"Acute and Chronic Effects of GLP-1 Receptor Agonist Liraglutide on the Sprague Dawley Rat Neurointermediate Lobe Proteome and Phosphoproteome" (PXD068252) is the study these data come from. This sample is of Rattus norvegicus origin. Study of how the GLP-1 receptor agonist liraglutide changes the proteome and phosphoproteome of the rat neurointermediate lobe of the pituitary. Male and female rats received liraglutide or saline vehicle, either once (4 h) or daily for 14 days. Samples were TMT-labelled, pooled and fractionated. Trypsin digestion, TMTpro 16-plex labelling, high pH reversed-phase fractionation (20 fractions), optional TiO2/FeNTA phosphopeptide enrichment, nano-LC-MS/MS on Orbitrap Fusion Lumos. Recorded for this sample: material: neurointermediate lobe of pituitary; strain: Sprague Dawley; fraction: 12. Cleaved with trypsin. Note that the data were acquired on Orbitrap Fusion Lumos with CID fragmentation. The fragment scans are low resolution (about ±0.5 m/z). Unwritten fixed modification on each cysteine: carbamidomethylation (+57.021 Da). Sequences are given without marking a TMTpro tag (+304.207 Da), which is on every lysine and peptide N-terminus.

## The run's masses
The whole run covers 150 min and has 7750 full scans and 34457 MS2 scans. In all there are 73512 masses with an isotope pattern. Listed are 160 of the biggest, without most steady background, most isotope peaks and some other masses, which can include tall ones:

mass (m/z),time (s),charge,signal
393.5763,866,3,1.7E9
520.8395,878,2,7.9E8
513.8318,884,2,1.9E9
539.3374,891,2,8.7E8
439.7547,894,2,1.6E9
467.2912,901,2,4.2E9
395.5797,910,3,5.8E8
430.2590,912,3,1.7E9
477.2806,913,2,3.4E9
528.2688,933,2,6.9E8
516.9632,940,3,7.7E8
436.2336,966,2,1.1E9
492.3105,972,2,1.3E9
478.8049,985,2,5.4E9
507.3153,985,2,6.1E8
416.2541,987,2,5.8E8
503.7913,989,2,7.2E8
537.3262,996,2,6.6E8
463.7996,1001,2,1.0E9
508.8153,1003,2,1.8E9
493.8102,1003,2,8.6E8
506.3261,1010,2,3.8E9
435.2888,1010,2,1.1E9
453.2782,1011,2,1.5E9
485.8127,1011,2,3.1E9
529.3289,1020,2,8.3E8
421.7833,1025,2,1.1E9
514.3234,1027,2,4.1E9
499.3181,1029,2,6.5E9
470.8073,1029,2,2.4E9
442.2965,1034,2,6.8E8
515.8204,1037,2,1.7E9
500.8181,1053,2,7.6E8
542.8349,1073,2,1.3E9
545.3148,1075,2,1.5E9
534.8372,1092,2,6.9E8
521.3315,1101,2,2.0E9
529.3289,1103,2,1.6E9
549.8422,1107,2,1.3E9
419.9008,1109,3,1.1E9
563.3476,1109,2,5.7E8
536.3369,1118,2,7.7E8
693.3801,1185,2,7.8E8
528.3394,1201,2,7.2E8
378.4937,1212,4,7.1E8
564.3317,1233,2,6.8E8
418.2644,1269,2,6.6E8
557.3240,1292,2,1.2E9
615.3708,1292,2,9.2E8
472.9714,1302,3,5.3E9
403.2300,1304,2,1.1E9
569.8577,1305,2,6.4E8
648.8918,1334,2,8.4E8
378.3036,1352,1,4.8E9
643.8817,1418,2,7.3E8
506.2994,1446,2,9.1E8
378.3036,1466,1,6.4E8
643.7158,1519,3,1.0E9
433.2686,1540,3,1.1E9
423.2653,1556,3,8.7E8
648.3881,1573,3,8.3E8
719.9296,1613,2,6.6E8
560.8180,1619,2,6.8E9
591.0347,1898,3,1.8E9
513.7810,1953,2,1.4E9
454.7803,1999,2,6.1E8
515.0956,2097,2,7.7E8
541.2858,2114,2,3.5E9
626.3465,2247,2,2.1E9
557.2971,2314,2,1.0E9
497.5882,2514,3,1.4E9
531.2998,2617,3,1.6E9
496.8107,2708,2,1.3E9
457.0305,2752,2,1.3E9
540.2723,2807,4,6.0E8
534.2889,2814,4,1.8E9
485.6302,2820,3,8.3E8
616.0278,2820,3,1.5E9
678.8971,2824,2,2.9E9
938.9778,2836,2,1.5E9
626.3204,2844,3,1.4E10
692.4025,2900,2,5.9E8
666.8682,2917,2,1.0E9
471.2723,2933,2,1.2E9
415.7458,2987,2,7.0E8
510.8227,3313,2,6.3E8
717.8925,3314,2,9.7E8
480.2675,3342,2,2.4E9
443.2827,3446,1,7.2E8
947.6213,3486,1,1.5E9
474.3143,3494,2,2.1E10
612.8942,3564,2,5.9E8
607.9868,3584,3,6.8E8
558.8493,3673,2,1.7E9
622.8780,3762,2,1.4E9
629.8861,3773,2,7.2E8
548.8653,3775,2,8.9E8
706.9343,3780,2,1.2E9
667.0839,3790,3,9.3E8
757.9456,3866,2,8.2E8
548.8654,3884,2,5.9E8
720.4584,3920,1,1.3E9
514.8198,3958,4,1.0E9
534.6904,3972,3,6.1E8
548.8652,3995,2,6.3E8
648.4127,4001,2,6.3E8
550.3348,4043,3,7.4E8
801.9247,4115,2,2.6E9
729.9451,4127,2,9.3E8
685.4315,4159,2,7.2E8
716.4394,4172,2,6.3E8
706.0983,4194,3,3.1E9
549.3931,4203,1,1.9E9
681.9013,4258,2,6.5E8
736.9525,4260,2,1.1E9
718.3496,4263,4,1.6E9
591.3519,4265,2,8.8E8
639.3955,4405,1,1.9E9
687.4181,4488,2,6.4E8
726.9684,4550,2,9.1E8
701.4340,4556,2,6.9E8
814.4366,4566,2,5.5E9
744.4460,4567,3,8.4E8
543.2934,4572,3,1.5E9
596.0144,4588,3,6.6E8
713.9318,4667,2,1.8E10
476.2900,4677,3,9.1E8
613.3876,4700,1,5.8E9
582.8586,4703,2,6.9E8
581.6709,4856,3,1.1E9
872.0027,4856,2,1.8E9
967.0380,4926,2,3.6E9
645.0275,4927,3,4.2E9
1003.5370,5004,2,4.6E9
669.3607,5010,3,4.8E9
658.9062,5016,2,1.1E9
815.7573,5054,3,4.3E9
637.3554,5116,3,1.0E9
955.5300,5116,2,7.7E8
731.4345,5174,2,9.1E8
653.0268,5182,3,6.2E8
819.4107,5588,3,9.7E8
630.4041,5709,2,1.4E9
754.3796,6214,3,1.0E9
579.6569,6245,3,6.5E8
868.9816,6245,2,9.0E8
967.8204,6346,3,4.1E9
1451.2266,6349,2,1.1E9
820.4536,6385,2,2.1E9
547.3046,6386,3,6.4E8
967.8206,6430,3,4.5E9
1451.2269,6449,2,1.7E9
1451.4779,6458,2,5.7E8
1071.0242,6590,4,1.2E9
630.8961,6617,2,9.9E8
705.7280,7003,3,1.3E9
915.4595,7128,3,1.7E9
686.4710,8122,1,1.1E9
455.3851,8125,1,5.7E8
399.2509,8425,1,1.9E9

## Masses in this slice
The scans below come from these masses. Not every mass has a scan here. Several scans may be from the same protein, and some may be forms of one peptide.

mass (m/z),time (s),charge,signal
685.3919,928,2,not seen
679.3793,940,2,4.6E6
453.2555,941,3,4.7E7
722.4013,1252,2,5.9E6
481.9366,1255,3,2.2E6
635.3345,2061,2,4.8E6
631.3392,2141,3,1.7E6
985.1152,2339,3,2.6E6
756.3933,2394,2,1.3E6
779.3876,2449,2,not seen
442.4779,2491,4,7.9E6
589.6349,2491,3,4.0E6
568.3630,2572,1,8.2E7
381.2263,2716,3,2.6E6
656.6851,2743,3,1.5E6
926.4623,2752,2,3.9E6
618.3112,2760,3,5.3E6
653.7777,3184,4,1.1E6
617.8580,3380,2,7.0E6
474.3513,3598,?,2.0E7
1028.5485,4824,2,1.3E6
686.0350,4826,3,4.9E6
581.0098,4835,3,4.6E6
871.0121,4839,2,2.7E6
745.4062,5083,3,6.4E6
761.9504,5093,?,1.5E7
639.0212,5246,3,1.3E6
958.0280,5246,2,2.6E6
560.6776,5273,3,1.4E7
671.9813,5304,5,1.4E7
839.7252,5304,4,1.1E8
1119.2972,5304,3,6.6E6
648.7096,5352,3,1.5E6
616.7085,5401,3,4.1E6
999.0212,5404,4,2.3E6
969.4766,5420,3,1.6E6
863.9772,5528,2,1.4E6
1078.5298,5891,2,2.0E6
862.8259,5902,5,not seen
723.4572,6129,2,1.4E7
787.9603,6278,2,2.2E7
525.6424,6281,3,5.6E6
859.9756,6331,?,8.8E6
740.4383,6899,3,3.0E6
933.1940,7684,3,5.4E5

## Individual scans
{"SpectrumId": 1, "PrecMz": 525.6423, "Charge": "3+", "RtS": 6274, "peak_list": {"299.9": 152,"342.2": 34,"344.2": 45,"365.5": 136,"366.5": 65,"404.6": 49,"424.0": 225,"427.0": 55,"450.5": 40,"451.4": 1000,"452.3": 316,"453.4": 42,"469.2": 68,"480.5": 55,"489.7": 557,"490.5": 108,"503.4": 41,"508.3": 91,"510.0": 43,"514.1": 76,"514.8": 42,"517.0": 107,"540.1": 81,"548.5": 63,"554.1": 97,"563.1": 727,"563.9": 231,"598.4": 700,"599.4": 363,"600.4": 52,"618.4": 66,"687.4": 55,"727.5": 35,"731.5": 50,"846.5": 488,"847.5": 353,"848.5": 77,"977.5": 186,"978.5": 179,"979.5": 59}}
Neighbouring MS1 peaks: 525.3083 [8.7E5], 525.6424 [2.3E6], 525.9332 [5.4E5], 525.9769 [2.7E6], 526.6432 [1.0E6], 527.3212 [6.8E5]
Peak labels: {"y1 +K": 451.4, "y2 +F": 598.4, "y2(2+)": 299.9, "y3(2+) +M": 365.5, "b2 +VV": 503.4, "b3 +D": 618.4, "b4 +L": 731.5, "b5 +D": 846.5, "b5(2+)": 424.0, "b6 +M": 977.5, "b6(2+)": 489.7, "b7(2+) +F": 563.1, "b6-18(2+)": 480.5, "b7-18(2+)": 554.1, "y1 13C": 452.3, "y2 13C": 599.4}
Interpretation: VVDLDMFK
Match confidence: 99%

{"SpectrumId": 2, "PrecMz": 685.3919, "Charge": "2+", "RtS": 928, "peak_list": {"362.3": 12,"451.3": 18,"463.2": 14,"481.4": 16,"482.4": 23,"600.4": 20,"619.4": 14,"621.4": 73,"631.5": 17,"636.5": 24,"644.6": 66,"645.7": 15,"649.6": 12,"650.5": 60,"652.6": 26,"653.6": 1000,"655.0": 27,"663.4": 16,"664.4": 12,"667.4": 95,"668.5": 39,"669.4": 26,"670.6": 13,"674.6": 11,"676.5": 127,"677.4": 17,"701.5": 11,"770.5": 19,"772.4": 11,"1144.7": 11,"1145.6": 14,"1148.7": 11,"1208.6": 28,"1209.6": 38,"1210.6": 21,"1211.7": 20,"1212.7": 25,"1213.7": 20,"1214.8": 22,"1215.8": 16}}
Peak labels: {"b3 +GTH": 600.4, "y3-17": 652.6, "p-18(2+)": 676.5}
Interpretation: GTHTAM[Oxidation]K
Match confidence: 90%

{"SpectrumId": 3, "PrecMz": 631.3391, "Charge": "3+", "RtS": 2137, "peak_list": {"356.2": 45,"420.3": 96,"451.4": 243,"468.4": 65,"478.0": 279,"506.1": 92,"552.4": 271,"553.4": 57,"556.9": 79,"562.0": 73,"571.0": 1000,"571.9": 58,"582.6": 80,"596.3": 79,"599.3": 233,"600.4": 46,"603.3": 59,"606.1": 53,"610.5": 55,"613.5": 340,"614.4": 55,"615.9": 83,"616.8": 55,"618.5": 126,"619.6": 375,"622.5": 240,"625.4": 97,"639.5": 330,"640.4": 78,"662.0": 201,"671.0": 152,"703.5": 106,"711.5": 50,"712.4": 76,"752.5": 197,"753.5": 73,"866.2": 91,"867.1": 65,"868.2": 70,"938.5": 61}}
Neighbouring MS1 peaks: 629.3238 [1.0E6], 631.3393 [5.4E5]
Peak labels: {"y1 +K": 451.4, "y2 +T": 552.4, "y3 +S": 639.5, "y4 +L": 752.5, "y6 +GE": 938.5, "b3 +GPH": 596.3, "b4 +D": 711.5, "b4(2+)": 356.2, "b5(2+) +Q": 420.3, "b6(2+) +D": 478.0, "b7(2+) +G": 506.1, "b8(2+) +E": 571.0, "b10(2+) +LS": 671.0, "b9-18(2+)": 618.5, "b10-18(2+)": 662.0, "b11-18(2+)": 712.4, "p-18(3+)": 625.4, "y2 13C": 553.4, "y3 13C": 640.4, "y4 13C": 753.5}
Interpretation: GPHDQDGELSTK
Match confidence: 99%

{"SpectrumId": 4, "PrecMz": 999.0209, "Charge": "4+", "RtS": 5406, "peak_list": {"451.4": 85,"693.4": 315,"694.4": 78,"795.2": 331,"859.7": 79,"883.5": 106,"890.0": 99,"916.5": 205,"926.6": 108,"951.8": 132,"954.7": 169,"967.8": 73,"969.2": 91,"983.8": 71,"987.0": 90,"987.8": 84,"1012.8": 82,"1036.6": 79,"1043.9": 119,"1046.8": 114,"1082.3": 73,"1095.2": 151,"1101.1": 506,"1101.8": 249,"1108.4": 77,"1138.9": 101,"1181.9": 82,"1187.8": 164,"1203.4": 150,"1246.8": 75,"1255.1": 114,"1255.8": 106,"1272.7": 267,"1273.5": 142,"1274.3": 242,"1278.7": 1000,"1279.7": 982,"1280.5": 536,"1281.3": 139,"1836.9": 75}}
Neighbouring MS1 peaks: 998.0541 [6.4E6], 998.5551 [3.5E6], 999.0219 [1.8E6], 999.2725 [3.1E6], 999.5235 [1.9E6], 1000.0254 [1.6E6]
Peak labels: {"y1 +K": 451.4, "y6": 1036.6, "y8 +PL": 1246.8, "y11(2+) +GER": 795.2, "y12(2+) +E": 859.7, "y14(2+) +AL": 951.8, "y15(2+) +A": 987.0, "y16(2+) +I": 1043.9, "y17(2+) +E": 1108.4, "y18(3+) +K": 883.5, "y19(3+) +E": 926.6, "y20(3+) +E": 969.2, "y23(3+) +HEE": 1101.1, "b4": 693.4, "b10(2+)": 890.0, "b11(2+) +E": 954.7, "b13(2+) +IA": 1046.8, "b14(2+) +A": 1082.3, "b16(2+) +LE": 1203.4, "b24(3+) or y23-18(3+)": 1095.2, "b15(2+) or b25(3+)": 1138.9}
Interpretation: ESGDHEEEEKEIAALEGERPLPVEMEK
Match confidence: 99%

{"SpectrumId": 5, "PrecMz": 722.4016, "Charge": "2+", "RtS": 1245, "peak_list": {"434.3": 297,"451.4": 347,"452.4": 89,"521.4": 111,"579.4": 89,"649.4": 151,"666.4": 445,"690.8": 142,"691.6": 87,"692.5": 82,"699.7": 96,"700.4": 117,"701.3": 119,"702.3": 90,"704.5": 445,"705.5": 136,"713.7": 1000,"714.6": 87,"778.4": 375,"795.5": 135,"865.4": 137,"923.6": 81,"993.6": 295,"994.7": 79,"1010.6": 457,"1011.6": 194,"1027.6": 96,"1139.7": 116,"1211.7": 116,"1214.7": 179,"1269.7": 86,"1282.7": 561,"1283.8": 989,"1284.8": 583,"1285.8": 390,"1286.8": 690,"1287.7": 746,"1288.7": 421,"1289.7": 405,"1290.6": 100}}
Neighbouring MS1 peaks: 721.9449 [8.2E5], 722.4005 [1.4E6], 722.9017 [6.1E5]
Peak labels: {"y1 +K": 451.4, "y2 +Q": 579.4, "y3 +S": 666.4, "y4 +E": 795.5, "y5 +Q": 923.6, "y6 +S": 1010.6, "b1 +E": 434.3, "b2 +S": 521.4, "b3 +Q": 649.4, "b4 +E": 778.4, "b5 +S": 865.4, "b6 or y6-17": 993.6, "p-18(2+)": 713.7, "y1 13C": 452.4, "y6 13C": 1011.6}
Interpretation: ESQESQK
Match confidence: 99%

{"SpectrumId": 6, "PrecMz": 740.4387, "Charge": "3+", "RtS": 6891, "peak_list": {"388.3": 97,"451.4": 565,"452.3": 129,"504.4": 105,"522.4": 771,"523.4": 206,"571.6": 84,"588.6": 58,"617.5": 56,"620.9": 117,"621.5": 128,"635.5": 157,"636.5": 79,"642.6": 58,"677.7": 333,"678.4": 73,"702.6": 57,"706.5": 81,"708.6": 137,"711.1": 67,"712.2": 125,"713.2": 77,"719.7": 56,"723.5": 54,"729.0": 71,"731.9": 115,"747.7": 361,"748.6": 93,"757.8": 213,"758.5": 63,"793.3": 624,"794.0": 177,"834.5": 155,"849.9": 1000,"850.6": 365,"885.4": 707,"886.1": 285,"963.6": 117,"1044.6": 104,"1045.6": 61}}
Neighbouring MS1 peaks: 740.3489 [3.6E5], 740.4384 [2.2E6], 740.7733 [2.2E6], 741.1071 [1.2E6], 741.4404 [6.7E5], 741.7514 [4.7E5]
Peak labels: {"y1 +K": 451.4, "y2 +A": 522.4, "y3 +I": 635.5, "y4 +A": 706.5, "b7": 1044.6, "b8(2+) +P": 571.6, "b9(2+) +V": 620.9, "b10(2+) +L": 677.7, "b11(2+) +C": 757.8, "b12(2+) +A": 793.3, "b13(2+) +I": 849.9, "b14(2+) +A": 885.4, "y2-18": 504.4, "y3-18": 617.5, "y1 13C": 452.3, "y2 13C": 523.4, "y3 13C": 636.5, "b7 13C": 1045.6}
Interpretation: SPVLLDDPVLCAIAK
Match confidence: 90%

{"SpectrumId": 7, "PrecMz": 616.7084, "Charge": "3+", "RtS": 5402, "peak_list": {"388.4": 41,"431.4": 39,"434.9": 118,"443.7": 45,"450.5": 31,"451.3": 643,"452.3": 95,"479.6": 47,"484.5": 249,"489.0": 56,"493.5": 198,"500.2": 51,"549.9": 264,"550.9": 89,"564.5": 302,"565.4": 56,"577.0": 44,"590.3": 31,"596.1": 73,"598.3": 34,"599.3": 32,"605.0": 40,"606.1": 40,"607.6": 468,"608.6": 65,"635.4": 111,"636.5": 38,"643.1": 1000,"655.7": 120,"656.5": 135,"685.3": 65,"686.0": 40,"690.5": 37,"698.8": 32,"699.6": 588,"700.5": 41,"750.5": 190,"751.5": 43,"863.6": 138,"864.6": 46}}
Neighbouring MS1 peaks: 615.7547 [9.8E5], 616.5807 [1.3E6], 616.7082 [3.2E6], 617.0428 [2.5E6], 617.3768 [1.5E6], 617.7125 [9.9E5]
Peak labels: {"y1 +K": 451.3, "y2 +L": 564.5, "y3 +A": 635.4, "y4 +N[Deamidated]": 750.5, "y5 +I": 863.6, "b3 +THI": 656.5, "b6(2+) +ETV": 493.5, "b7(2+) +I": 549.9, "b8(2+) +N[Deamidated]": 607.6, "b9(2+) +A": 643.1, "b10(2+) +L": 699.6, "b5-18(2+)": 434.9, "b6-18(2+)": 484.5, "y1 13C": 452.3, "y2 13C": 565.4, "y3 13C": 636.5, "y4 13C": 751.5, "y5 13C": 864.6}
Interpretation: THIETVIN[Deamidated]ALK
Match confidence: 99%

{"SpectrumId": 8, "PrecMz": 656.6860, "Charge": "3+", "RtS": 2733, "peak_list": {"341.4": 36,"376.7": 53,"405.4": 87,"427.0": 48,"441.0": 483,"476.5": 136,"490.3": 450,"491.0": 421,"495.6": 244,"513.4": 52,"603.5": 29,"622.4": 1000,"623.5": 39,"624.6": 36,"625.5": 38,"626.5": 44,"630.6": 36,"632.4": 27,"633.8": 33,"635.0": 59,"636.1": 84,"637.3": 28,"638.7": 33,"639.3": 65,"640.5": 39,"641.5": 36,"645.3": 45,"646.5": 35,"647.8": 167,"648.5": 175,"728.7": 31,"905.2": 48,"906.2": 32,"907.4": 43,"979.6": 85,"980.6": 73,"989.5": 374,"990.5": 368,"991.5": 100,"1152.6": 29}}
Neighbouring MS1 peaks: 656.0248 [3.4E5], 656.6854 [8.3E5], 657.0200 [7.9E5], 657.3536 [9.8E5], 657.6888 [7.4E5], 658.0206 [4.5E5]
Peak labels: {"y11": 989.5, "y11(2+)": 495.6, "y17(2+)": 728.7, "b2 +AH": 513.4, "b4(2+) +PA": 341.4, "b5(2+) +A": 376.7, "b6(2+) +G": 405.4, "b7(2+) +A": 441.0, "b8 +V": 979.6, "b8(2+)": 490.3}
Interpretation: AHPAAGAVPGASAMSAAAR
Match confidence: 90%

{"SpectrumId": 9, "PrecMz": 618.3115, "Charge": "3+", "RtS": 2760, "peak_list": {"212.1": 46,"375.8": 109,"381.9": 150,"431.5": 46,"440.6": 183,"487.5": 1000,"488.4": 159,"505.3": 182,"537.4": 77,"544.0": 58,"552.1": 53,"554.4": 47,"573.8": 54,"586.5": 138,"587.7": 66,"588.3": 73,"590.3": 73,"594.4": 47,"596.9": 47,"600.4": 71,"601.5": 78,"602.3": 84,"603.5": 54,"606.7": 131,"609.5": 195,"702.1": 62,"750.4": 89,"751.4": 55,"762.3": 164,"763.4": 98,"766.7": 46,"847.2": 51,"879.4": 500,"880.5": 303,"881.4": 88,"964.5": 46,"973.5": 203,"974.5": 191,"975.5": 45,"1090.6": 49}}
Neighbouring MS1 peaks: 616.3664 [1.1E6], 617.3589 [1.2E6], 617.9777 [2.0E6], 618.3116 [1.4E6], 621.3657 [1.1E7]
Peak labels: {"y4": 537.4, "y6 +PQ": 762.3, "y6(2+)": 381.9, "y8 +PN": 973.5, "y8(2+)": 487.5, "b4": 750.4, "b4(2+)": 375.8, "b5 +E": 879.4, "b7 +PN": 1090.6, "b8(2+) +P": 594.4, "b10(2+) +QS": 702.1, "b4 13C": 751.4, "y6 13C": 763.4, "b5 13C": 880.5}
Interpretation: STQEEPNPQSFQR picked at isotope +1
Match confidence: 85%

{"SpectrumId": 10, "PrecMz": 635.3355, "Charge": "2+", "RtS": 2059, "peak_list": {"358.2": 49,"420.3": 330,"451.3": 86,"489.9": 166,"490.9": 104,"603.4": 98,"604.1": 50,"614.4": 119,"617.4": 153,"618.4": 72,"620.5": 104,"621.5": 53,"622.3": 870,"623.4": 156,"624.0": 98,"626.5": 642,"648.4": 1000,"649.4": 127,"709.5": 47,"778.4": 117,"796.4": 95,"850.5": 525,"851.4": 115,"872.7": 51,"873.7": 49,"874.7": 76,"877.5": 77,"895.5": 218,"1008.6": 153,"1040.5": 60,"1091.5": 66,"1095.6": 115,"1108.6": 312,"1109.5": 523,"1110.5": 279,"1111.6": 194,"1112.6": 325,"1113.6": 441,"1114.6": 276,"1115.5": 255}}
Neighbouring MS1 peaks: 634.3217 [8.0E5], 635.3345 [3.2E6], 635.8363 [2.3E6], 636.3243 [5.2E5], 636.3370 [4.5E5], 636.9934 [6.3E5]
Peak labels: {"y6": 648.4, "y8 +SD": 850.5, "b1 +D": 420.3, "b3 +SD": 622.3, "b4 +S": 709.5, "b5 +S": 796.4, "b6 +V": 895.5, "b7 +L": 1008.6, "b8 +S": 1095.6, "y3-17": 358.2, "b5-18": 778.4, "b6-18": 877.5, "p-18(2+)": 626.5, "b3 13C": 623.4, "y6 13C": 649.4, "y8 13C": 851.4}
Interpretation: DSDSSVLSR
Match confidence: 99%

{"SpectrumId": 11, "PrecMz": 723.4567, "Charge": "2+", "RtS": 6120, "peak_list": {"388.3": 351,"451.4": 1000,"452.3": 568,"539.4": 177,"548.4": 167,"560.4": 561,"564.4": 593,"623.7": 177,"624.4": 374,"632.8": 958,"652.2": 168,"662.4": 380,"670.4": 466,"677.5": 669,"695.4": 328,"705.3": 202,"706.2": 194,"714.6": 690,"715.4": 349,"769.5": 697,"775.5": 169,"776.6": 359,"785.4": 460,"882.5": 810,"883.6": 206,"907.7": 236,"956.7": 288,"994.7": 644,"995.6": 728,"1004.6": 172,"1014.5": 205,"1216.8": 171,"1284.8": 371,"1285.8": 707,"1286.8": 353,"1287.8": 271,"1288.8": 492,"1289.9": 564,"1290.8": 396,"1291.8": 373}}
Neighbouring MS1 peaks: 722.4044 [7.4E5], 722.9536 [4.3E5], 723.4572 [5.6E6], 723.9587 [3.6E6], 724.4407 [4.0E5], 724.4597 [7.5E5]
Peak labels: {"y1 +K": 451.4, "y2 +L": 564.4, "y3 +L": 677.5, "y4 +V": 776.6, "y5 +M": 907.7, "y6 +S": 994.7, "b2 +FS": 539.4, "b3 +M": 670.4, "b4 +V": 769.5, "b5 +L": 882.5, "b6 +L": 995.6, "p-18(2+)": 714.6, "b5 13C": 883.6}
Interpretation: FSMVLLK
Match confidence: 80%
Next best: FSMVIIK - 10%; FSMVILK - 10%
These differ only by I and L, which have the same mass.

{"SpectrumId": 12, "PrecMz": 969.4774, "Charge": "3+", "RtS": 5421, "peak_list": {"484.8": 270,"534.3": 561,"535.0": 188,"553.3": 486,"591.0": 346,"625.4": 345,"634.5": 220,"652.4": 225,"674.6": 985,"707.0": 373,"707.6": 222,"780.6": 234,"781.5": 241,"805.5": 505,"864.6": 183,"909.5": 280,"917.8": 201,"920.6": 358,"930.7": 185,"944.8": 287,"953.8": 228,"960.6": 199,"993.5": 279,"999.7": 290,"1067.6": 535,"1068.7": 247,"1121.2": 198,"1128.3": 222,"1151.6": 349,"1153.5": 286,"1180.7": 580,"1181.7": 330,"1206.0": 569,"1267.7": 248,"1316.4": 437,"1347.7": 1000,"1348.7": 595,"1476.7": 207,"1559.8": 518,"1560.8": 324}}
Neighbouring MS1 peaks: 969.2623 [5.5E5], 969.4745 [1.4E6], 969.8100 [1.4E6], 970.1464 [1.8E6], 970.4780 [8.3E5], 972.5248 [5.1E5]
Peak labels: {"y4": 553.3, "y5 +V": 652.4, "y6 +E": 781.5, "y7 +Q": 909.5, "y9 +NQ": 1151.6, "y11 +PV": 1347.7, "y11(2+)": 674.6, "y12 +E": 1476.7, "y15(2+) +LSY": 920.6, "b5": 805.5, "b6(2+) +Y": 484.8, "b7 +V": 1067.6, "b7(2+)": 534.3, "b9 +LS": 1267.7, "b11 +YE": 1559.8, "b11(2+)": 780.6, "b15(2+)": 999.7, "b17(2+) +QE": 1128.3, "b20(2+) +VNY": 1316.4, "b9(2+) or y5-18": 634.5, "b8 or y19(2+)": 1180.7, "b7 13C": 1068.7, "y11 13C": 1348.7, "b11 13C": 1560.8}
Interpretation: GGQEEYVLSYEPVNQQEVNYTR
Match confidence: 99%

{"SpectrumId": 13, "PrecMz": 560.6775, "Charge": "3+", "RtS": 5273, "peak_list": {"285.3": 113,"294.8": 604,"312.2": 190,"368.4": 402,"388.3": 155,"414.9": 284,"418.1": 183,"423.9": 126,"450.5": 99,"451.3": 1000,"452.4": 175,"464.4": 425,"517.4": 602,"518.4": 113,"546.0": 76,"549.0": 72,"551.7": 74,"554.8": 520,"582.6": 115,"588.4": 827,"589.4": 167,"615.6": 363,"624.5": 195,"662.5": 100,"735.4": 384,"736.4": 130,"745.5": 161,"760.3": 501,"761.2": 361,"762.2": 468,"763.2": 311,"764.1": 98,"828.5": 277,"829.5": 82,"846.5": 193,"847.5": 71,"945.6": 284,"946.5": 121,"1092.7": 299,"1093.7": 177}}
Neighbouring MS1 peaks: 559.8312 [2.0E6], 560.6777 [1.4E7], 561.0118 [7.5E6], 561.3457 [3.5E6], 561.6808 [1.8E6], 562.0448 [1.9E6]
Peak labels: {"y1 +K": 451.3, "y2 +H": 588.4, "y2(2+)": 294.8, "y3 +F": 735.4, "y3(2+)": 368.4, "y4(2+) +V": 418.1, "y7(2+) +PMT": 582.6, "b2 +LV": 517.4, "b4 +PM": 745.5, "b5 +T": 846.5, "b5(2+)": 423.9, "b6 +V": 945.6, "b7 +F": 1092.7, "b8(2+) +H": 615.6, "b5-18": 828.5, "b5-18(2+)": 414.9, "b6-18(2+)": 464.4, "p-18(3+)": 554.8, "y1 13C": 452.4, "b2 13C": 518.4, "y2 13C": 589.4, "y3 13C": 736.4, "b5-18 13C": 829.5, "b5 13C": 847.5, "b6 13C": 946.5, "b7 13C": 1093.7}
Interpretation: LVPMTVFHK
Match confidence: 99%

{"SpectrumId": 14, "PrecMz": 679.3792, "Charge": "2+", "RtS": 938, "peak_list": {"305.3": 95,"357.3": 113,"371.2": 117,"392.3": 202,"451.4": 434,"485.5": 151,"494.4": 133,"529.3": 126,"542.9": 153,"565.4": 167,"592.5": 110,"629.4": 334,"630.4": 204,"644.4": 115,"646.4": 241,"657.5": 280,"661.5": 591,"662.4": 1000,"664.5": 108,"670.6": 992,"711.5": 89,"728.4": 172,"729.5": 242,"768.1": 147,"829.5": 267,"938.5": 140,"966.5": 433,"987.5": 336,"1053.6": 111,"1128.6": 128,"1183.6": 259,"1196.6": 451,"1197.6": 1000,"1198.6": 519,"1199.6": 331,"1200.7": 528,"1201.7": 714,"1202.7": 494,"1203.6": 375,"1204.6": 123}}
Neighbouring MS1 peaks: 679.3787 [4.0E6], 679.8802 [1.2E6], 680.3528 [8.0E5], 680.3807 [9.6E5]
Peak labels: {"y3 +PVR": 371.2, "y6 +GSN": 629.4, "y7 +V": 728.4, "y8 +T": 829.5, "y9 +H": 966.5, "b1 +S": 392.3, "b2 +H": 529.3, "b3 +T": 630.4, "b4 +V": 729.5, "b7 +GSN": 987.5, "b7(2+)": 494.4, "b8(2+) +P": 542.9, "b9 +V": 1183.6, "b9(2+)": 592.5, "y4 or b7-18(2+)": 485.5, "b4-18 or y7-17": 711.5, "p-18(2+)": 670.6}
Interpretation: SHTVGSNPVR
Match confidence: 99%

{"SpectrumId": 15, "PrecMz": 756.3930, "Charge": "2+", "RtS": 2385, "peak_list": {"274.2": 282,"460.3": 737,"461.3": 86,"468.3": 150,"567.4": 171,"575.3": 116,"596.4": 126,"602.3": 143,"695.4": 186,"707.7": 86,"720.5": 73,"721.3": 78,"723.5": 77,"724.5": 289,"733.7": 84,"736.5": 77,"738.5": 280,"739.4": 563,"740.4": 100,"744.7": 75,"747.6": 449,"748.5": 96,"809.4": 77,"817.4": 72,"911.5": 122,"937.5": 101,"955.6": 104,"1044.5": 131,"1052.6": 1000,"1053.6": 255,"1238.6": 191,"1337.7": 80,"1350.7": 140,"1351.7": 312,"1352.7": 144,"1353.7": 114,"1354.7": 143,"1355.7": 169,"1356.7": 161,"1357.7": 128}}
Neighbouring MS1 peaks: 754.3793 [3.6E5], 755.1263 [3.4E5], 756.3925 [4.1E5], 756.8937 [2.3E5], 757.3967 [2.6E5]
Peak labels: {"y2 +VR": 274.2, "y4 +GE": 460.3, "y5 +N[Deamidated]": 575.3, "y7 +NQ": 817.4, "y9 +QV": 1044.5, "b1 +Y": 468.3, "b2 +Q": 596.4, "b3 +V": 695.4, "b4 +N": 809.4, "b5 +Q": 937.5, "b6 +N[Deamidated]": 1052.6, "b8 +GE": 1238.6, "b9 +V": 1337.7, "p-18(2+)": 747.6, "y4 13C": 461.3, "b6 13C": 1053.6}
Interpretation: YQVNQN[Deamidated]GEVR
Match confidence: 99%

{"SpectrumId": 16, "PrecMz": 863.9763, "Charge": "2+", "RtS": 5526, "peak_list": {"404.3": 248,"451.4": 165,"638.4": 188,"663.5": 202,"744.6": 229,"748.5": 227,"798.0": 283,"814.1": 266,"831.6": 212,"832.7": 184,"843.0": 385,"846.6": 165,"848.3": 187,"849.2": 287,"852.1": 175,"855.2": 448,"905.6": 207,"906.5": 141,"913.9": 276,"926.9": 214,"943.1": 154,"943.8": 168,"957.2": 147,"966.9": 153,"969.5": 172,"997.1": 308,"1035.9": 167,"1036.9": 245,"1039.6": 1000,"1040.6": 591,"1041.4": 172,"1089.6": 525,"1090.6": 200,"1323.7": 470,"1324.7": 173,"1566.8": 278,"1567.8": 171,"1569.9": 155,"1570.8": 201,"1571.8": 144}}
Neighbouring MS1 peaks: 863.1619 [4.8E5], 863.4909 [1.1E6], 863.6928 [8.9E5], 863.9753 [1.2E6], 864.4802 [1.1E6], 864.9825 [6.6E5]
Peak labels: {"y11": 1089.6, "y13 +SF": 1323.7, "b1 +V": 404.3, "b3 +SF": 638.4, "b6 +PAY": 969.5, "p-18(2+)": 855.2, "y11 13C": 1090.6, "y13 13C": 1324.7}
Interpretation: VSFPAYLASPAGSR
Match confidence: 60%

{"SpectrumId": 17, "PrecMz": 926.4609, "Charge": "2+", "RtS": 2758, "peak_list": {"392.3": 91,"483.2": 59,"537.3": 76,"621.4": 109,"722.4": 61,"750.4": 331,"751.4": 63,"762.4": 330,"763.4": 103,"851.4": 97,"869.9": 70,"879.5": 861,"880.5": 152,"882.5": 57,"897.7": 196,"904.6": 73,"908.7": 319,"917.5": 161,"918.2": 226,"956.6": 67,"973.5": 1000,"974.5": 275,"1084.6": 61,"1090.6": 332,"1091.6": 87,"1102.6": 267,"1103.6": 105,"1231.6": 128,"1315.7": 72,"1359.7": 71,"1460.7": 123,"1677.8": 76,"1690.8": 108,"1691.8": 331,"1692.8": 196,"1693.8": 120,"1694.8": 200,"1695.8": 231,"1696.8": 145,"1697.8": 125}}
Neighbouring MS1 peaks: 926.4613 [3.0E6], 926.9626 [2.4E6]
Peak labels: {"y4": 537.3, "y6 +PQ": 762.4, "y8 +PN": 973.5, "y9 +E": 1102.6, "y10 +E": 1231.6, "y11 +Q": 1359.7, "y12 +T": 1460.7, "b1 +S": 392.3, "b3 +TQ": 621.4, "b4 +E": 750.4, "b5 +E": 879.5, "b7 +PN": 1090.6, "b9 +PQ": 1315.7, "b12 +SFQ": 1677.8, "y8-17": 956.6, "y9-18": 1084.6, "a4": 722.4, "a5": 851.4, "p-18(2+)": 917.5, "b4 13C": 751.4, "y6 13C": 763.4, "b5 13C": 880.5, "y8 13C": 974.5, "b7 13C": 1091.6, "y9 13C": 1103.6}
Interpretation: STQEEPNPQSFQR
Match confidence: 99%

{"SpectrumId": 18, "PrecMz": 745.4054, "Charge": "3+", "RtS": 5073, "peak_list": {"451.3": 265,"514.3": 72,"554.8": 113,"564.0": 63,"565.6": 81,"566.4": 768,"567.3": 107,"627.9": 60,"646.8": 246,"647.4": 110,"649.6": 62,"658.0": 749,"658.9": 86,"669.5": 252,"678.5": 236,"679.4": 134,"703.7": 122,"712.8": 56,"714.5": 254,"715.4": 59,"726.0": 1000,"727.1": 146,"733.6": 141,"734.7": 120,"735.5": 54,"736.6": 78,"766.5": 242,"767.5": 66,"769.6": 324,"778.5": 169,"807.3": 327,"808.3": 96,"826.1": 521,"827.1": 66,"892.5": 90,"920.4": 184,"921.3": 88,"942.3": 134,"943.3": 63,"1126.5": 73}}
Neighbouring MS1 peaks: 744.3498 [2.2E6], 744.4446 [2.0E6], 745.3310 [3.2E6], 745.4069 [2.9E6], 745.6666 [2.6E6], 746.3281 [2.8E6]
Peak labels: {"y1 +K": 451.3, "y2 +D": 566.4, "y4 +SL": 766.5, "b7(2+)": 514.3, "b8 +V": 1126.5, "b8(2+)": 564.0, "b9(2+) +Q": 627.9, "b12(2+) +TLS": 778.5, "b14(2+) +LD": 892.5, "b4-18": 647.4, "b11-18(2+)": 726.0, "b12-18(2+)": 769.6, "b13-18(2+)": 826.1, "y7(2+) or b8-18(2+)": 554.8, "y2 13C": 567.3, "y4 13C": 767.5}
Interpretation: GMTASQM[Oxidation]VQTLSLDK
Match confidence: 65%
Next best: GM[Oxidation]TASQMVQTLSLDK - 25%
Same sequence; the site is what is uncertain.

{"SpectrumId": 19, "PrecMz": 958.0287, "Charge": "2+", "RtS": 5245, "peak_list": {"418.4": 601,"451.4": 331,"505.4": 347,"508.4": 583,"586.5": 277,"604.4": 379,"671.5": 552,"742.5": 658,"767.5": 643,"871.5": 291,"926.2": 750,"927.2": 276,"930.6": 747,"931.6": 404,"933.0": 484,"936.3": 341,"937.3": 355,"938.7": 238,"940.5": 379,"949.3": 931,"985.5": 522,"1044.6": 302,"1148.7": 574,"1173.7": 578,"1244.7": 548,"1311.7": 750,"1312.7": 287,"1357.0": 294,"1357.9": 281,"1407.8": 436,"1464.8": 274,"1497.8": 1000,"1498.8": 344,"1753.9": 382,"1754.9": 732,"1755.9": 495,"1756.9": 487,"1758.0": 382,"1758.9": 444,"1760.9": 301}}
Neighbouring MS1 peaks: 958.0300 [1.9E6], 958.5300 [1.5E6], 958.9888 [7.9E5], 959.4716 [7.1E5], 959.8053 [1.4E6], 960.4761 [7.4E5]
Peak labels: {"y1 +K": 451.4, "y2 +G": 508.4, "y3 +Y": 671.5, "y4 +A": 742.5, "y5 +E": 871.5, "y6 +N": 985.5, "y7 +Y": 1148.7, "y8 +Y": 1311.7, "y10 +SV": 1497.8, "b1 +I": 418.4, "b2 +S": 505.4, "b3 +V": 604.4, "b4 +Y": 767.5, "b5 +Y": 930.6, "b6 +N": 1044.6, "b7 +E": 1173.7, "b8 +A": 1244.7, "b9 +Y": 1407.8, "b10 +G": 1464.8, "b3-18": 586.5, "p-18(2+)": 949.3, "b5 13C": 931.6, "y8 13C": 1312.7, "y10 13C": 1498.8}
Interpretation: ISVYYNEAYGK
Match confidence: 99%

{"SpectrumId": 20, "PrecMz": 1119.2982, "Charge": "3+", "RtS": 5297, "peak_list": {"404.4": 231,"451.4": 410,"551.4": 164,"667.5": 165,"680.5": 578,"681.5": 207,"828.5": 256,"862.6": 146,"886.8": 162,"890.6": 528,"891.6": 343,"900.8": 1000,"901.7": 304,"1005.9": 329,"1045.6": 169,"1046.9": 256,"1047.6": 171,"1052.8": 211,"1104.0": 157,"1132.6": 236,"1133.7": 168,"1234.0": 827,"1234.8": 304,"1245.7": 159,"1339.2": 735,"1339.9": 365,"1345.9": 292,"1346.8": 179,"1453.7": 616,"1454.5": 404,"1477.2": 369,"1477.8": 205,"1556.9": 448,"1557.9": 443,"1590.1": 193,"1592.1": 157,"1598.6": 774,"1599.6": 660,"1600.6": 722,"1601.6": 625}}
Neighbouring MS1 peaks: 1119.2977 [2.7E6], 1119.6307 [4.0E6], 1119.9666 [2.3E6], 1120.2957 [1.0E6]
Peak labels: {"y1 +K": 451.4, "y3 +TD": 667.5, "y6 +SYQ": 1045.6, "y7 +S": 1132.6, "y8 +L": 1245.7, "y9 +T": 1346.8, "y11 +PL": 1556.9, "y16(2+)": 1234.0, "y18(2+) +PL": 1339.2, "y20(2+) +FE": 1477.2, "b1 +V": 404.4, "b2 +F": 551.4, "b3 +E": 680.5, "b5 +PL": 890.6, "b10(2+)": 900.8, "b12(2+) +PL": 1005.9, "b20(2+)": 1453.7, "b14-18(2+)": 1104.0, "a5": 862.6, "b3 13C": 681.5, "b5 13C": 891.6, "y7 13C": 1133.7, "y11 13C": 1557.9}
Interpretation: VFEPLPHENKPLTLSSYQTDK
Match confidence: 99%

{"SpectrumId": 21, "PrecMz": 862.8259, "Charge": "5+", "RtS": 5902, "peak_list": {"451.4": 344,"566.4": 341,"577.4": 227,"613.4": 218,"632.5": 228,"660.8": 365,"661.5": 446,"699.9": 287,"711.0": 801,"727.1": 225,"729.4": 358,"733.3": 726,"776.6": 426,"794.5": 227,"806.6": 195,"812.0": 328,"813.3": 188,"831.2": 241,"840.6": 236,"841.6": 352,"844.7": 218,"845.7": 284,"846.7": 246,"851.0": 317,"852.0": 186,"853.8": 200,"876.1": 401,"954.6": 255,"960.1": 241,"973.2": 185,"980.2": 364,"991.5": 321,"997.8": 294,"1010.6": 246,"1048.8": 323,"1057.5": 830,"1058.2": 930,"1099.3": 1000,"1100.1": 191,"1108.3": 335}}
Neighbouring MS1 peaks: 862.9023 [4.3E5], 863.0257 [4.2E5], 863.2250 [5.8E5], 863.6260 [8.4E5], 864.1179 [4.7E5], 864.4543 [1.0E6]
Peak labels: {"y1 +K": 451.4, "y2 +D": 566.4, "y3 +Y": 729.4, "y7(2+)": 632.5, "y15(2+)": 1057.5, "y16(2+) +T": 1108.3, "b5(2+)": 577.4, "b7(2+) +PA": 661.5, "b8(2+) +V": 711.0, "b9(2+) +M": 776.6, "b10(2+) +A": 812.0, "b11(2+) +Q": 876.1, "b15(2+)": 1099.3, "a4": 1010.6}
Interpretation: GDEKDPAVMAQSEETPPEEDLLGPNCYYDK
Match confidence: 99%

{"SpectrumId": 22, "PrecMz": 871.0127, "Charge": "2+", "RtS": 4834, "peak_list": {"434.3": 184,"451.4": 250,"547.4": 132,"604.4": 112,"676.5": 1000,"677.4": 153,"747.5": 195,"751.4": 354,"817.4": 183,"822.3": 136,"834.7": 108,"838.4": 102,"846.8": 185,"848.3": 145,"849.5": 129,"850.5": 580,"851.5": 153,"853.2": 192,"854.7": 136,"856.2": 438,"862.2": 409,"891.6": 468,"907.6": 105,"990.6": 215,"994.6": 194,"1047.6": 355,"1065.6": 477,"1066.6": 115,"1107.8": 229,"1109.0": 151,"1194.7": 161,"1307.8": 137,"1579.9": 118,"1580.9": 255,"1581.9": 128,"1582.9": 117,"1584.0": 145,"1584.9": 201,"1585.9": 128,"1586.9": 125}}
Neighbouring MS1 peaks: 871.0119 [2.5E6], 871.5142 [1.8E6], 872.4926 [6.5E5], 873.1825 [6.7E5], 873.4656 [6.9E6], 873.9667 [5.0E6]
Peak labels: {"y1 +K": 451.4, "y3 +PQ": 676.5, "y4 +A": 747.5, "y5 +S": 834.7, "y6 +G": 891.6, "y7 +V": 990.6, "y9 +GF": 1194.7, "y10 +L": 1307.8, "b1 +E": 434.3, "b2 +L": 547.4, "b3 +G": 604.4, "b4 +F": 751.4, "b5 +V": 850.5, "b6 +G": 907.6, "b7 +S": 994.6, "b8 +A": 1065.6, "y5-17": 817.4, "b8-18": 1047.6, "p-18(2+)": 862.2, "y3 13C": 677.4, "b5 13C": 851.5, "b8 13C": 1066.6}
Interpretation: ELGFVGSAPQK
Match confidence: 99%

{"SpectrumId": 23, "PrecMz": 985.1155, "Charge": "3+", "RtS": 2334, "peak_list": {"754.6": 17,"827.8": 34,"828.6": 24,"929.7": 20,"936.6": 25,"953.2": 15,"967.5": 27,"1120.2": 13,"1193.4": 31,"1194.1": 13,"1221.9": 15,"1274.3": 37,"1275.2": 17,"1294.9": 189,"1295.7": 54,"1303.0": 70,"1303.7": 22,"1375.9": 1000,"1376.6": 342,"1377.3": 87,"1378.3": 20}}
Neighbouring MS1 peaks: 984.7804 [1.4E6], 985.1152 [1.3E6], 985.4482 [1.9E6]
Peak labels: none made
Interpretation: no reliable match

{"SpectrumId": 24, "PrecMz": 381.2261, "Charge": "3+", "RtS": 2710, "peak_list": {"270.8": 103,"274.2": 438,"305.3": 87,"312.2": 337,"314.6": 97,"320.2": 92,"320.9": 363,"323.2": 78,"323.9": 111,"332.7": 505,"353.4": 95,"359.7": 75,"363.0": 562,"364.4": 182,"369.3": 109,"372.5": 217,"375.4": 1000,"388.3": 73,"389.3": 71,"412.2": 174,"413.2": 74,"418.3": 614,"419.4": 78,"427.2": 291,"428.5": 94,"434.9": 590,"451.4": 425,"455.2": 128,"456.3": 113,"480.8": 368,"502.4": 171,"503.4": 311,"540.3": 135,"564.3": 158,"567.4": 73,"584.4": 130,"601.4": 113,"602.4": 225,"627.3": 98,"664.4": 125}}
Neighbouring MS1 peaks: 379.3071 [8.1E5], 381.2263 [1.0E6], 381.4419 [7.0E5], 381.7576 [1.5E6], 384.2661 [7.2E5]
Peak labels: {"y2 +HR": 312.2, "y3 +D": 427.2, "y4 +L": 540.3, "y4(2+)": 270.8, "y5 +S": 627.3, "y5(2+)": 314.6, "y6(2+) +P": 363.0, "b1 +L": 418.3, "b3 +PS": 602.4, "b3-18": 584.4, "p-18(3+)": 375.4, "b1 13C": 419.4}
Interpretation: LPSLDHR
Match confidence: 95%

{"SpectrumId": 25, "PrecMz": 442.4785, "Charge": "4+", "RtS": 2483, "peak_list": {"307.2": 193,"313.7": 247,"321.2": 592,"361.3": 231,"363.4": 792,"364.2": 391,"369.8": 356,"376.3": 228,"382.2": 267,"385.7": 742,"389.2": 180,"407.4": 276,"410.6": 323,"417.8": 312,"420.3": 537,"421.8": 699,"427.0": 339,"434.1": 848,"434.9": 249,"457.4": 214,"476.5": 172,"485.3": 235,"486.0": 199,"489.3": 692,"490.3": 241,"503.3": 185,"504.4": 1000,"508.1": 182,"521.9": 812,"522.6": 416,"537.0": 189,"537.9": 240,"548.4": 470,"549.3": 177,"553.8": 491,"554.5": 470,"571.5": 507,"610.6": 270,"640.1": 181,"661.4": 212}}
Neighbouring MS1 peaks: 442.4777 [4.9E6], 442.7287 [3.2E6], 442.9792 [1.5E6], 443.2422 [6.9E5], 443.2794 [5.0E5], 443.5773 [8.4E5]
Peak labels: {"y2 +WR": 361.3, "y3 +Q": 489.3, "y4(2+) +H": 313.7, "y5(2+) +V": 363.4, "y7(2+) +DE": 485.3, "y8(2+) +H": 553.8, "y8(3+)": 369.8, "y9(2+) +L": 610.6, "y9(3+)": 407.4, "b1 +N[Deamidated]": 420.3, "b2 +Q": 548.4, "b3 +L": 661.4, "b5(2+) +HD": 457.4, "b6(2+) +E": 521.9, "b7(2+) +V": 571.5, "b8(2+) +H": 640.1, "y3 13C": 490.3, "b2 13C": 549.3}
Interpretation: N[Deamidated]QLHDEVHQWR
Match confidence: 95%

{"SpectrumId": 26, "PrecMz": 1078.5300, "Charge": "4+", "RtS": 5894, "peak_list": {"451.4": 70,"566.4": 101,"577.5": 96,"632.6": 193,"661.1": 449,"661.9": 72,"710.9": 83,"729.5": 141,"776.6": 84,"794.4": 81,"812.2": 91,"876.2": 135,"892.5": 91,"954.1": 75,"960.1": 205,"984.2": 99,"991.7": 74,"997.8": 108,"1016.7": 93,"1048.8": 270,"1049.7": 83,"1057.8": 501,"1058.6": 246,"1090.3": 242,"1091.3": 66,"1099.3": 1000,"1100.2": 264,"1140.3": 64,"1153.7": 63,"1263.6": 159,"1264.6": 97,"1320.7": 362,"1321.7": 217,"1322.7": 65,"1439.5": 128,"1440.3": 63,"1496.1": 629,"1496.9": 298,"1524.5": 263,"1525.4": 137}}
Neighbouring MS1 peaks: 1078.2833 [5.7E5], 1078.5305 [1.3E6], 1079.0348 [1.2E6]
Peak labels: {"y1 +K": 451.4, "y2 +D": 566.4, "y3 +Y": 729.5, "y4 +Y": 892.5, "y7 +PNC": 1263.6, "y7(2+)": 632.6, "y8 +G": 1320.7, "y8(2+)": 661.1, "y15(2+)": 1057.8, "b5": 1153.7, "b5(2+)": 577.5, "b8(2+) +PAV": 710.9, "b9(2+) +M": 776.6, "b10(2+) +A": 812.2, "b11(2+) +Q": 876.2, "b13(2+) +SE": 984.2, "b15(2+) +ET": 1099.3, "b21(2+)": 1439.5, "b22(2+) +L": 1496.1, "b23(2+) +G": 1524.5, "b15-18(2+)": 1090.3, "b14(2+) or y15-18(2+)": 1048.8, "y7 13C": 1264.6}
Interpretation: GDEKDPAVMAQSEETPPEEDLLGPNCYYDK picked at isotope +1
Match confidence: 98%

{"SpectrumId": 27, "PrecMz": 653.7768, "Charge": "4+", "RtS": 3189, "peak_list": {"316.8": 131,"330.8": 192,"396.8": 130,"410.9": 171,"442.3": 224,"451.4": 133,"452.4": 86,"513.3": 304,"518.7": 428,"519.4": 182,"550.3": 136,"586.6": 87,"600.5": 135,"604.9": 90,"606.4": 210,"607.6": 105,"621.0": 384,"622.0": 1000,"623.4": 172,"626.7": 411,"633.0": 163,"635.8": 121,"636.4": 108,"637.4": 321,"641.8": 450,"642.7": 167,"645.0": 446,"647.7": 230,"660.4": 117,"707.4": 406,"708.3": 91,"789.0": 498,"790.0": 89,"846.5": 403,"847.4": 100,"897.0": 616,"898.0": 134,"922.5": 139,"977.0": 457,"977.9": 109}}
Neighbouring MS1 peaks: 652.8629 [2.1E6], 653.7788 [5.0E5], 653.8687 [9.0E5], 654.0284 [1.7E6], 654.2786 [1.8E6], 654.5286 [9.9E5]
Peak labels: {"y4": 550.3, "y9(2+)": 606.4, "y11(2+) +TT": 707.4, "y12(2+) +Y": 789.0, "y13(2+) +D": 846.5, "y14(2+) +T": 897.0, "y15(2+) +C": 977.0, "b1 +H": 442.3, "b2 +A": 513.3, "b3 +F": 660.4, "b3(2+)": 330.8, "b4(2+) +C": 410.9, "b6(2+) +TD": 518.7, "b7(2+) +Y": 600.5}
Interpretation: HAFCTDYTTGFCCHCQSR
Match confidence: 99%

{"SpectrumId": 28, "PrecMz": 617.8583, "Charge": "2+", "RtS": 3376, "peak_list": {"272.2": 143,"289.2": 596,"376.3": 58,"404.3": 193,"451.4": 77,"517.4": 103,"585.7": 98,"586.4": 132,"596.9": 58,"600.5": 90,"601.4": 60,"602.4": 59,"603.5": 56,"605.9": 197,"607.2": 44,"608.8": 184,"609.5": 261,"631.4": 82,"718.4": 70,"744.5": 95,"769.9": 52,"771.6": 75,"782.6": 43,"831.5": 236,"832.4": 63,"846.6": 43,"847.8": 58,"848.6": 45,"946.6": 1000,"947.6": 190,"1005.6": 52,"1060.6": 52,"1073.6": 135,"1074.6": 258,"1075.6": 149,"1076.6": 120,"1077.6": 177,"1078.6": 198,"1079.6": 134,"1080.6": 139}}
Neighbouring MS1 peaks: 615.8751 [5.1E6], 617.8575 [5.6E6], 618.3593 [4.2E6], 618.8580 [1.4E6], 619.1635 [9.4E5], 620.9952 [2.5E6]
Peak labels: {"y2 +NR": 289.2, "y6": 718.4, "y7 +L": 831.5, "b2 +VL": 517.4, "b3 +N": 631.4, "b4 +L": 744.5, "b6 +SD": 946.6, "b7 +N": 1060.6, "y2-17": 272.2, "y5-18": 586.4, "a1": 376.3, "b1 or y3": 404.3, "p-18(2+)": 608.8, "y7 13C": 832.4, "b6 13C": 947.6}
Interpretation: VLNLSDNR
Match confidence: 50%
Next best: VINLSDNR - 50%
These differ only by I and L, which have the same mass.

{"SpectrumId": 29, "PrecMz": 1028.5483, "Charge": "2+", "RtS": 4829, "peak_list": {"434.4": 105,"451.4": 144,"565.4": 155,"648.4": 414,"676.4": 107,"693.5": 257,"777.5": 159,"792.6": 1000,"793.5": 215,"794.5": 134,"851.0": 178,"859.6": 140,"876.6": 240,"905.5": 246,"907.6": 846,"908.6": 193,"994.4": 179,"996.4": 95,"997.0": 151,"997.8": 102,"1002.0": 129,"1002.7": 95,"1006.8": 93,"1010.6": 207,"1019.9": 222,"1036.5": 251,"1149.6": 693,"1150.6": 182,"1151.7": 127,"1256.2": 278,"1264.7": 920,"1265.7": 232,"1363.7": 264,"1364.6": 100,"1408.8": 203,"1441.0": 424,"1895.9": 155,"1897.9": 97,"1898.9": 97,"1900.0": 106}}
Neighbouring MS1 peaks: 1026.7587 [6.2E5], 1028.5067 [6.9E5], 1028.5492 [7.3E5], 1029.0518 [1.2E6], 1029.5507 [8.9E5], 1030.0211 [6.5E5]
Peak labels: {"y1 +K": 451.4, "y2 +N": 565.4, "y3 +Q": 693.5, "y4 +V": 792.6, "y5 +N[Deamidated]": 907.6, "y7 +ML": 1151.7, "y9 +EQ": 1408.8, "b3 +EVD": 648.4, "b4 +E": 777.5, "b5 +Q": 905.5, "b6 +M": 1036.5, "b7 +L": 1149.6, "b8 +N[Deamidated]": 1264.7, "b9 +V": 1363.7, "y3-17": 676.4, "b1 or y1-17": 434.4, "p-18(2+)": 1019.9, "y4 13C": 793.5, "y5 13C": 908.6, "b7 13C": 1150.6, "b8 13C": 1265.7, "b9 13C": 1364.6}
Interpretation: EVDEQMLN[Deamidated]VQNK
Match confidence: 99%

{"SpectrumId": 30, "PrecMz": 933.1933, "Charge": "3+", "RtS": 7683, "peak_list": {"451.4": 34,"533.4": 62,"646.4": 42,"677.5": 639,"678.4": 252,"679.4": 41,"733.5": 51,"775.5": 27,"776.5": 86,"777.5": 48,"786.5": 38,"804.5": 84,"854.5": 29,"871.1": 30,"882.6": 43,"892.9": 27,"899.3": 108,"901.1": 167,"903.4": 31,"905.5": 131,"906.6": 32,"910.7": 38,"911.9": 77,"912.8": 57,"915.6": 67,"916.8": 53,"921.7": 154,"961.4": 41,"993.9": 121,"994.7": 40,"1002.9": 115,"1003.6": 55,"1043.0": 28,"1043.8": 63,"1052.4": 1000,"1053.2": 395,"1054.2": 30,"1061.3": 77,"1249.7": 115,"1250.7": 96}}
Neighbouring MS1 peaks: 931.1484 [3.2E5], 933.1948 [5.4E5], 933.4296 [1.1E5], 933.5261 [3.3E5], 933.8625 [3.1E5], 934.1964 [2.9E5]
Peak labels: {"y1 +K": 451.4, "y3 +PE": 677.5, "y4 +V": 776.5, "y14(2+)": 905.5, "b9": 1249.7, "b15(2+)": 910.7, "b18(2+) +TTV": 1061.3, "b17-18(2+)": 1002.9, "b18-18(2+)": 1052.4, "y3 13C": 678.4, "y4 13C": 777.5, "b9 13C": 1250.7}
Interpretation: VALN[Deamidated]DGNFIPVLGFGTTVPEK
Match confidence: 25%
Next best: VALNDGN[Deamidated]FIPVLGFGTTVPEK - 25%
Same sequence; the site is what is uncertain.

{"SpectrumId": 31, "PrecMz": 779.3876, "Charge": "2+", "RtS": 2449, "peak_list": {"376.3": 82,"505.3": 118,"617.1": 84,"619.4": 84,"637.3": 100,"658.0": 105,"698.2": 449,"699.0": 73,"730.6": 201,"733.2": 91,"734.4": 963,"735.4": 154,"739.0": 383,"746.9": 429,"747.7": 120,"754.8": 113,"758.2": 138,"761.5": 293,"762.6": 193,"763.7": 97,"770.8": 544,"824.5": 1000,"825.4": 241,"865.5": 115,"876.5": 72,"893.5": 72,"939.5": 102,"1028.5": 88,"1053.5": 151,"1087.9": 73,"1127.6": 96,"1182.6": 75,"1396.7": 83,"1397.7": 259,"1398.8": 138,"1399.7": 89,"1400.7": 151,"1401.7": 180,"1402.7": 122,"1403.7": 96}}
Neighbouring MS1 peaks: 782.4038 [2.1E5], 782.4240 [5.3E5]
Peak labels: {"y6": 824.5, "y7 +N[Deamidated]": 939.5, "y8 +N": 1053.5, "y9 +E": 1182.6, "b1 +A": 376.3, "b2 +E": 505.3, "b3 +N": 619.4, "b4 +N[Deamidated]": 734.4, "b5 +M": 865.5, "b6 +Y": 1028.5, "b7 +V": 1127.6, "p-18(2+)": 770.8, "b4 13C": 735.4, "y6 13C": 825.4}
Interpretation: AENN[Deamidated]MYVQQR
Match confidence: 99%

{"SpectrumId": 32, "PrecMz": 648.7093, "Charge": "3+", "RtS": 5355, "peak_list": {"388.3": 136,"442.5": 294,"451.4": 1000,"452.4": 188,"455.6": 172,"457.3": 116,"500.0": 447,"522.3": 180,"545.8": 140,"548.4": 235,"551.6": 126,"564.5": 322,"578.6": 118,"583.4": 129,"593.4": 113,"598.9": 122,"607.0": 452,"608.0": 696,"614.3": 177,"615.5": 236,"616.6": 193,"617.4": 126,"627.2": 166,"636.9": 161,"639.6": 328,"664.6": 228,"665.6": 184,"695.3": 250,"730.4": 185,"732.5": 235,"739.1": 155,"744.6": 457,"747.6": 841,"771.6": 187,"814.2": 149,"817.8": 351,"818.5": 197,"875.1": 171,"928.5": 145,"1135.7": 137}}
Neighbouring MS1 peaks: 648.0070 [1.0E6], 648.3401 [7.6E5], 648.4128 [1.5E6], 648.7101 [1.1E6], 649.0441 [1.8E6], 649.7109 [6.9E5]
Peak labels: {"y1 +K": 451.4, "y2 +P": 548.4, "b11(2+)": 747.6, "y8(2+) or b8(2+)": 607.0, "y4 or b4": 732.5, "y1 13C": 452.4}
Interpretation: ILNSFSVM[Oxidation]PSPK
Match confidence: 90%

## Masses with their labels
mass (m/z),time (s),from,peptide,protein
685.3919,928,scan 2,GTHTAM[Oxidation]K,Etfdh
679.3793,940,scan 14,SHTVGSNPVR,Gnas
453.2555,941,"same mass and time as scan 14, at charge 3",SHTVGSNPVR,Gnas
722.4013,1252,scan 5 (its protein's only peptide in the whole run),ESQESQK,Mtif3 (rests on one peptide)
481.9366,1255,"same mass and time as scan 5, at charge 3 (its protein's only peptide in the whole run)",ESQESQK,Mtif3 (rests on one peptide)
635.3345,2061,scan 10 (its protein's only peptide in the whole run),DSDSSVLSR,Tsc22d2 (rests on one peptide)
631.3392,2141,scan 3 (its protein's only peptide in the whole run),GPHDQDGELSTK,Abcb1a (rests on one peptide)
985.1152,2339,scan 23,unlabelled,-
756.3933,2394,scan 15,YQVNQN[Deamidated]GEVR,Xrn1
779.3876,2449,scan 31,AENN[Deamidated]MYVQQR,Ccdc80
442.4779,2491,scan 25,N[Deamidated]QLHDEVHQWR,Pcsk2
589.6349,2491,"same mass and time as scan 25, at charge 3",N[Deamidated]QLHDEVHQWR,Pcsk2
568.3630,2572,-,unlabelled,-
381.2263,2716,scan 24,LPSLDHR,Arhgef17
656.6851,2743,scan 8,AHPAAGAVPGASAMSAAAR,Gnas
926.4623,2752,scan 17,STQEEPNPQSFQR,Ccdc80
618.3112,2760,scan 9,STQEEPNPQSFQR picked at isotope +1,Ccdc80
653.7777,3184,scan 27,HAFCTDYTTGFCCHCQSR,Nid2
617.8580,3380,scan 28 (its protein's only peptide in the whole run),VLNLSDNR (I or L uncertain),Lrrc7 (rests on one peptide)
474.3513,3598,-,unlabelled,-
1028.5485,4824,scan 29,EVDEQMLN[Deamidated]VQNK,Tubb4b (or a close relative)
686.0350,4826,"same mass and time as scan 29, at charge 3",EVDEQMLN[Deamidated]VQNK,Tubb4b (or a close relative)
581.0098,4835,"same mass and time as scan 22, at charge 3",ELGFVGSAPQK,Pcsk2
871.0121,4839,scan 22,ELGFVGSAPQK,Pcsk2
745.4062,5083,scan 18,GMTASQM[Oxidation]VQTLSLDK (site uncertain),Serpinb6a
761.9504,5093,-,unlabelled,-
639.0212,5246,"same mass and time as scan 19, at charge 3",ISVYYNEAYGK,a variant or close relative of Tubb4b
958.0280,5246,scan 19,ISVYYNEAYGK,a variant or close relative of Tubb4b
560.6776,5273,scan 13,LVPMTVFHK,Prepl
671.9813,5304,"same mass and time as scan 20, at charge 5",VFEPLPHENKPLTLSSYQTDK,Cstb
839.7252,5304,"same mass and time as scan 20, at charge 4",VFEPLPHENKPLTLSSYQTDK,Cstb
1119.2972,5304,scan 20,VFEPLPHENKPLTLSSYQTDK,Cstb
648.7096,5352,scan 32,ILNSFSVM[Oxidation]PSPK,a variant or close relative of Tubb4b
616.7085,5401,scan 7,THIETVIN[Deamidated]ALK,Ap2a2
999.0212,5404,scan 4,ESGDHEEEEKEIAALEGERPLPVEMEK,Hdgf
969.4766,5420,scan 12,GGQEEYVLSYEPVNQQEVNYTR,Dlg1
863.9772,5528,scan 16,VSFPAYLASPAGSR (uncertain),"Arhgef17, if the peptide is right"
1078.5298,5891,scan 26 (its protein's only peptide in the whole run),GDEKDPAVMAQSEETPPEEDLLGPNCYYDK picked at isotope +1,Lsm14b (rests on one peptide)
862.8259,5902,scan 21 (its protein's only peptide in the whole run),GDEKDPAVMAQSEETPPEEDLLGPNCYYDK,Lsm14b (rests on one peptide)
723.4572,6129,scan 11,FSMVLLK (I or L uncertain),Ccdc80
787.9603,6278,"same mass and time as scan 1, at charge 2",VVDLDMFK,Prepl
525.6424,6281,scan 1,VVDLDMFK,Prepl
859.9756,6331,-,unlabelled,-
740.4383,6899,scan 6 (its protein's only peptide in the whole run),SPVLLDDPVLCAIAK,Akr1c9 (rests on one peptide)
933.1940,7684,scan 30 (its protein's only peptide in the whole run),VALN[Deamidated]DGNFIPVLGFGTTVPEK (only a guess),"Akr1c9, if the peptide is right (rests on one peptide)"

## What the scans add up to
- Scans 1 and 13: 2 peptides of Prolyl endopeptidase-like (Prepl, Q5HZA6). These scans cover residues 348-355 and 454-462 of its 726 residues.
- Scans 8 and 14: 2 peptides of Guanine nucleotide-binding protein G(s) subunit alpha isoforms XLas (Gnas, Q63803). These scans cover residues 553-571 and 708-717 of its 1144 residues.
- Scans 9, 11, 17 and 31: 3 peptides of Coiled-coil domain-containing protein 80 (Ccdc80, Q6QD51). These scans cover residues 64-76, 233-239 and 632-641 of its 949 residues.
- Scans 19, 29 and 32: 3 peptides of Tubulin beta-4B chain (Tubb4b, Q6P9T8) or of its close relatives.
- Scans 22 and 25: 2 peptides of Neuroendocrine convertase 2 (Pcsk2, P28841). These scans cover residues 419-429 and 570-580 of its 637 residues.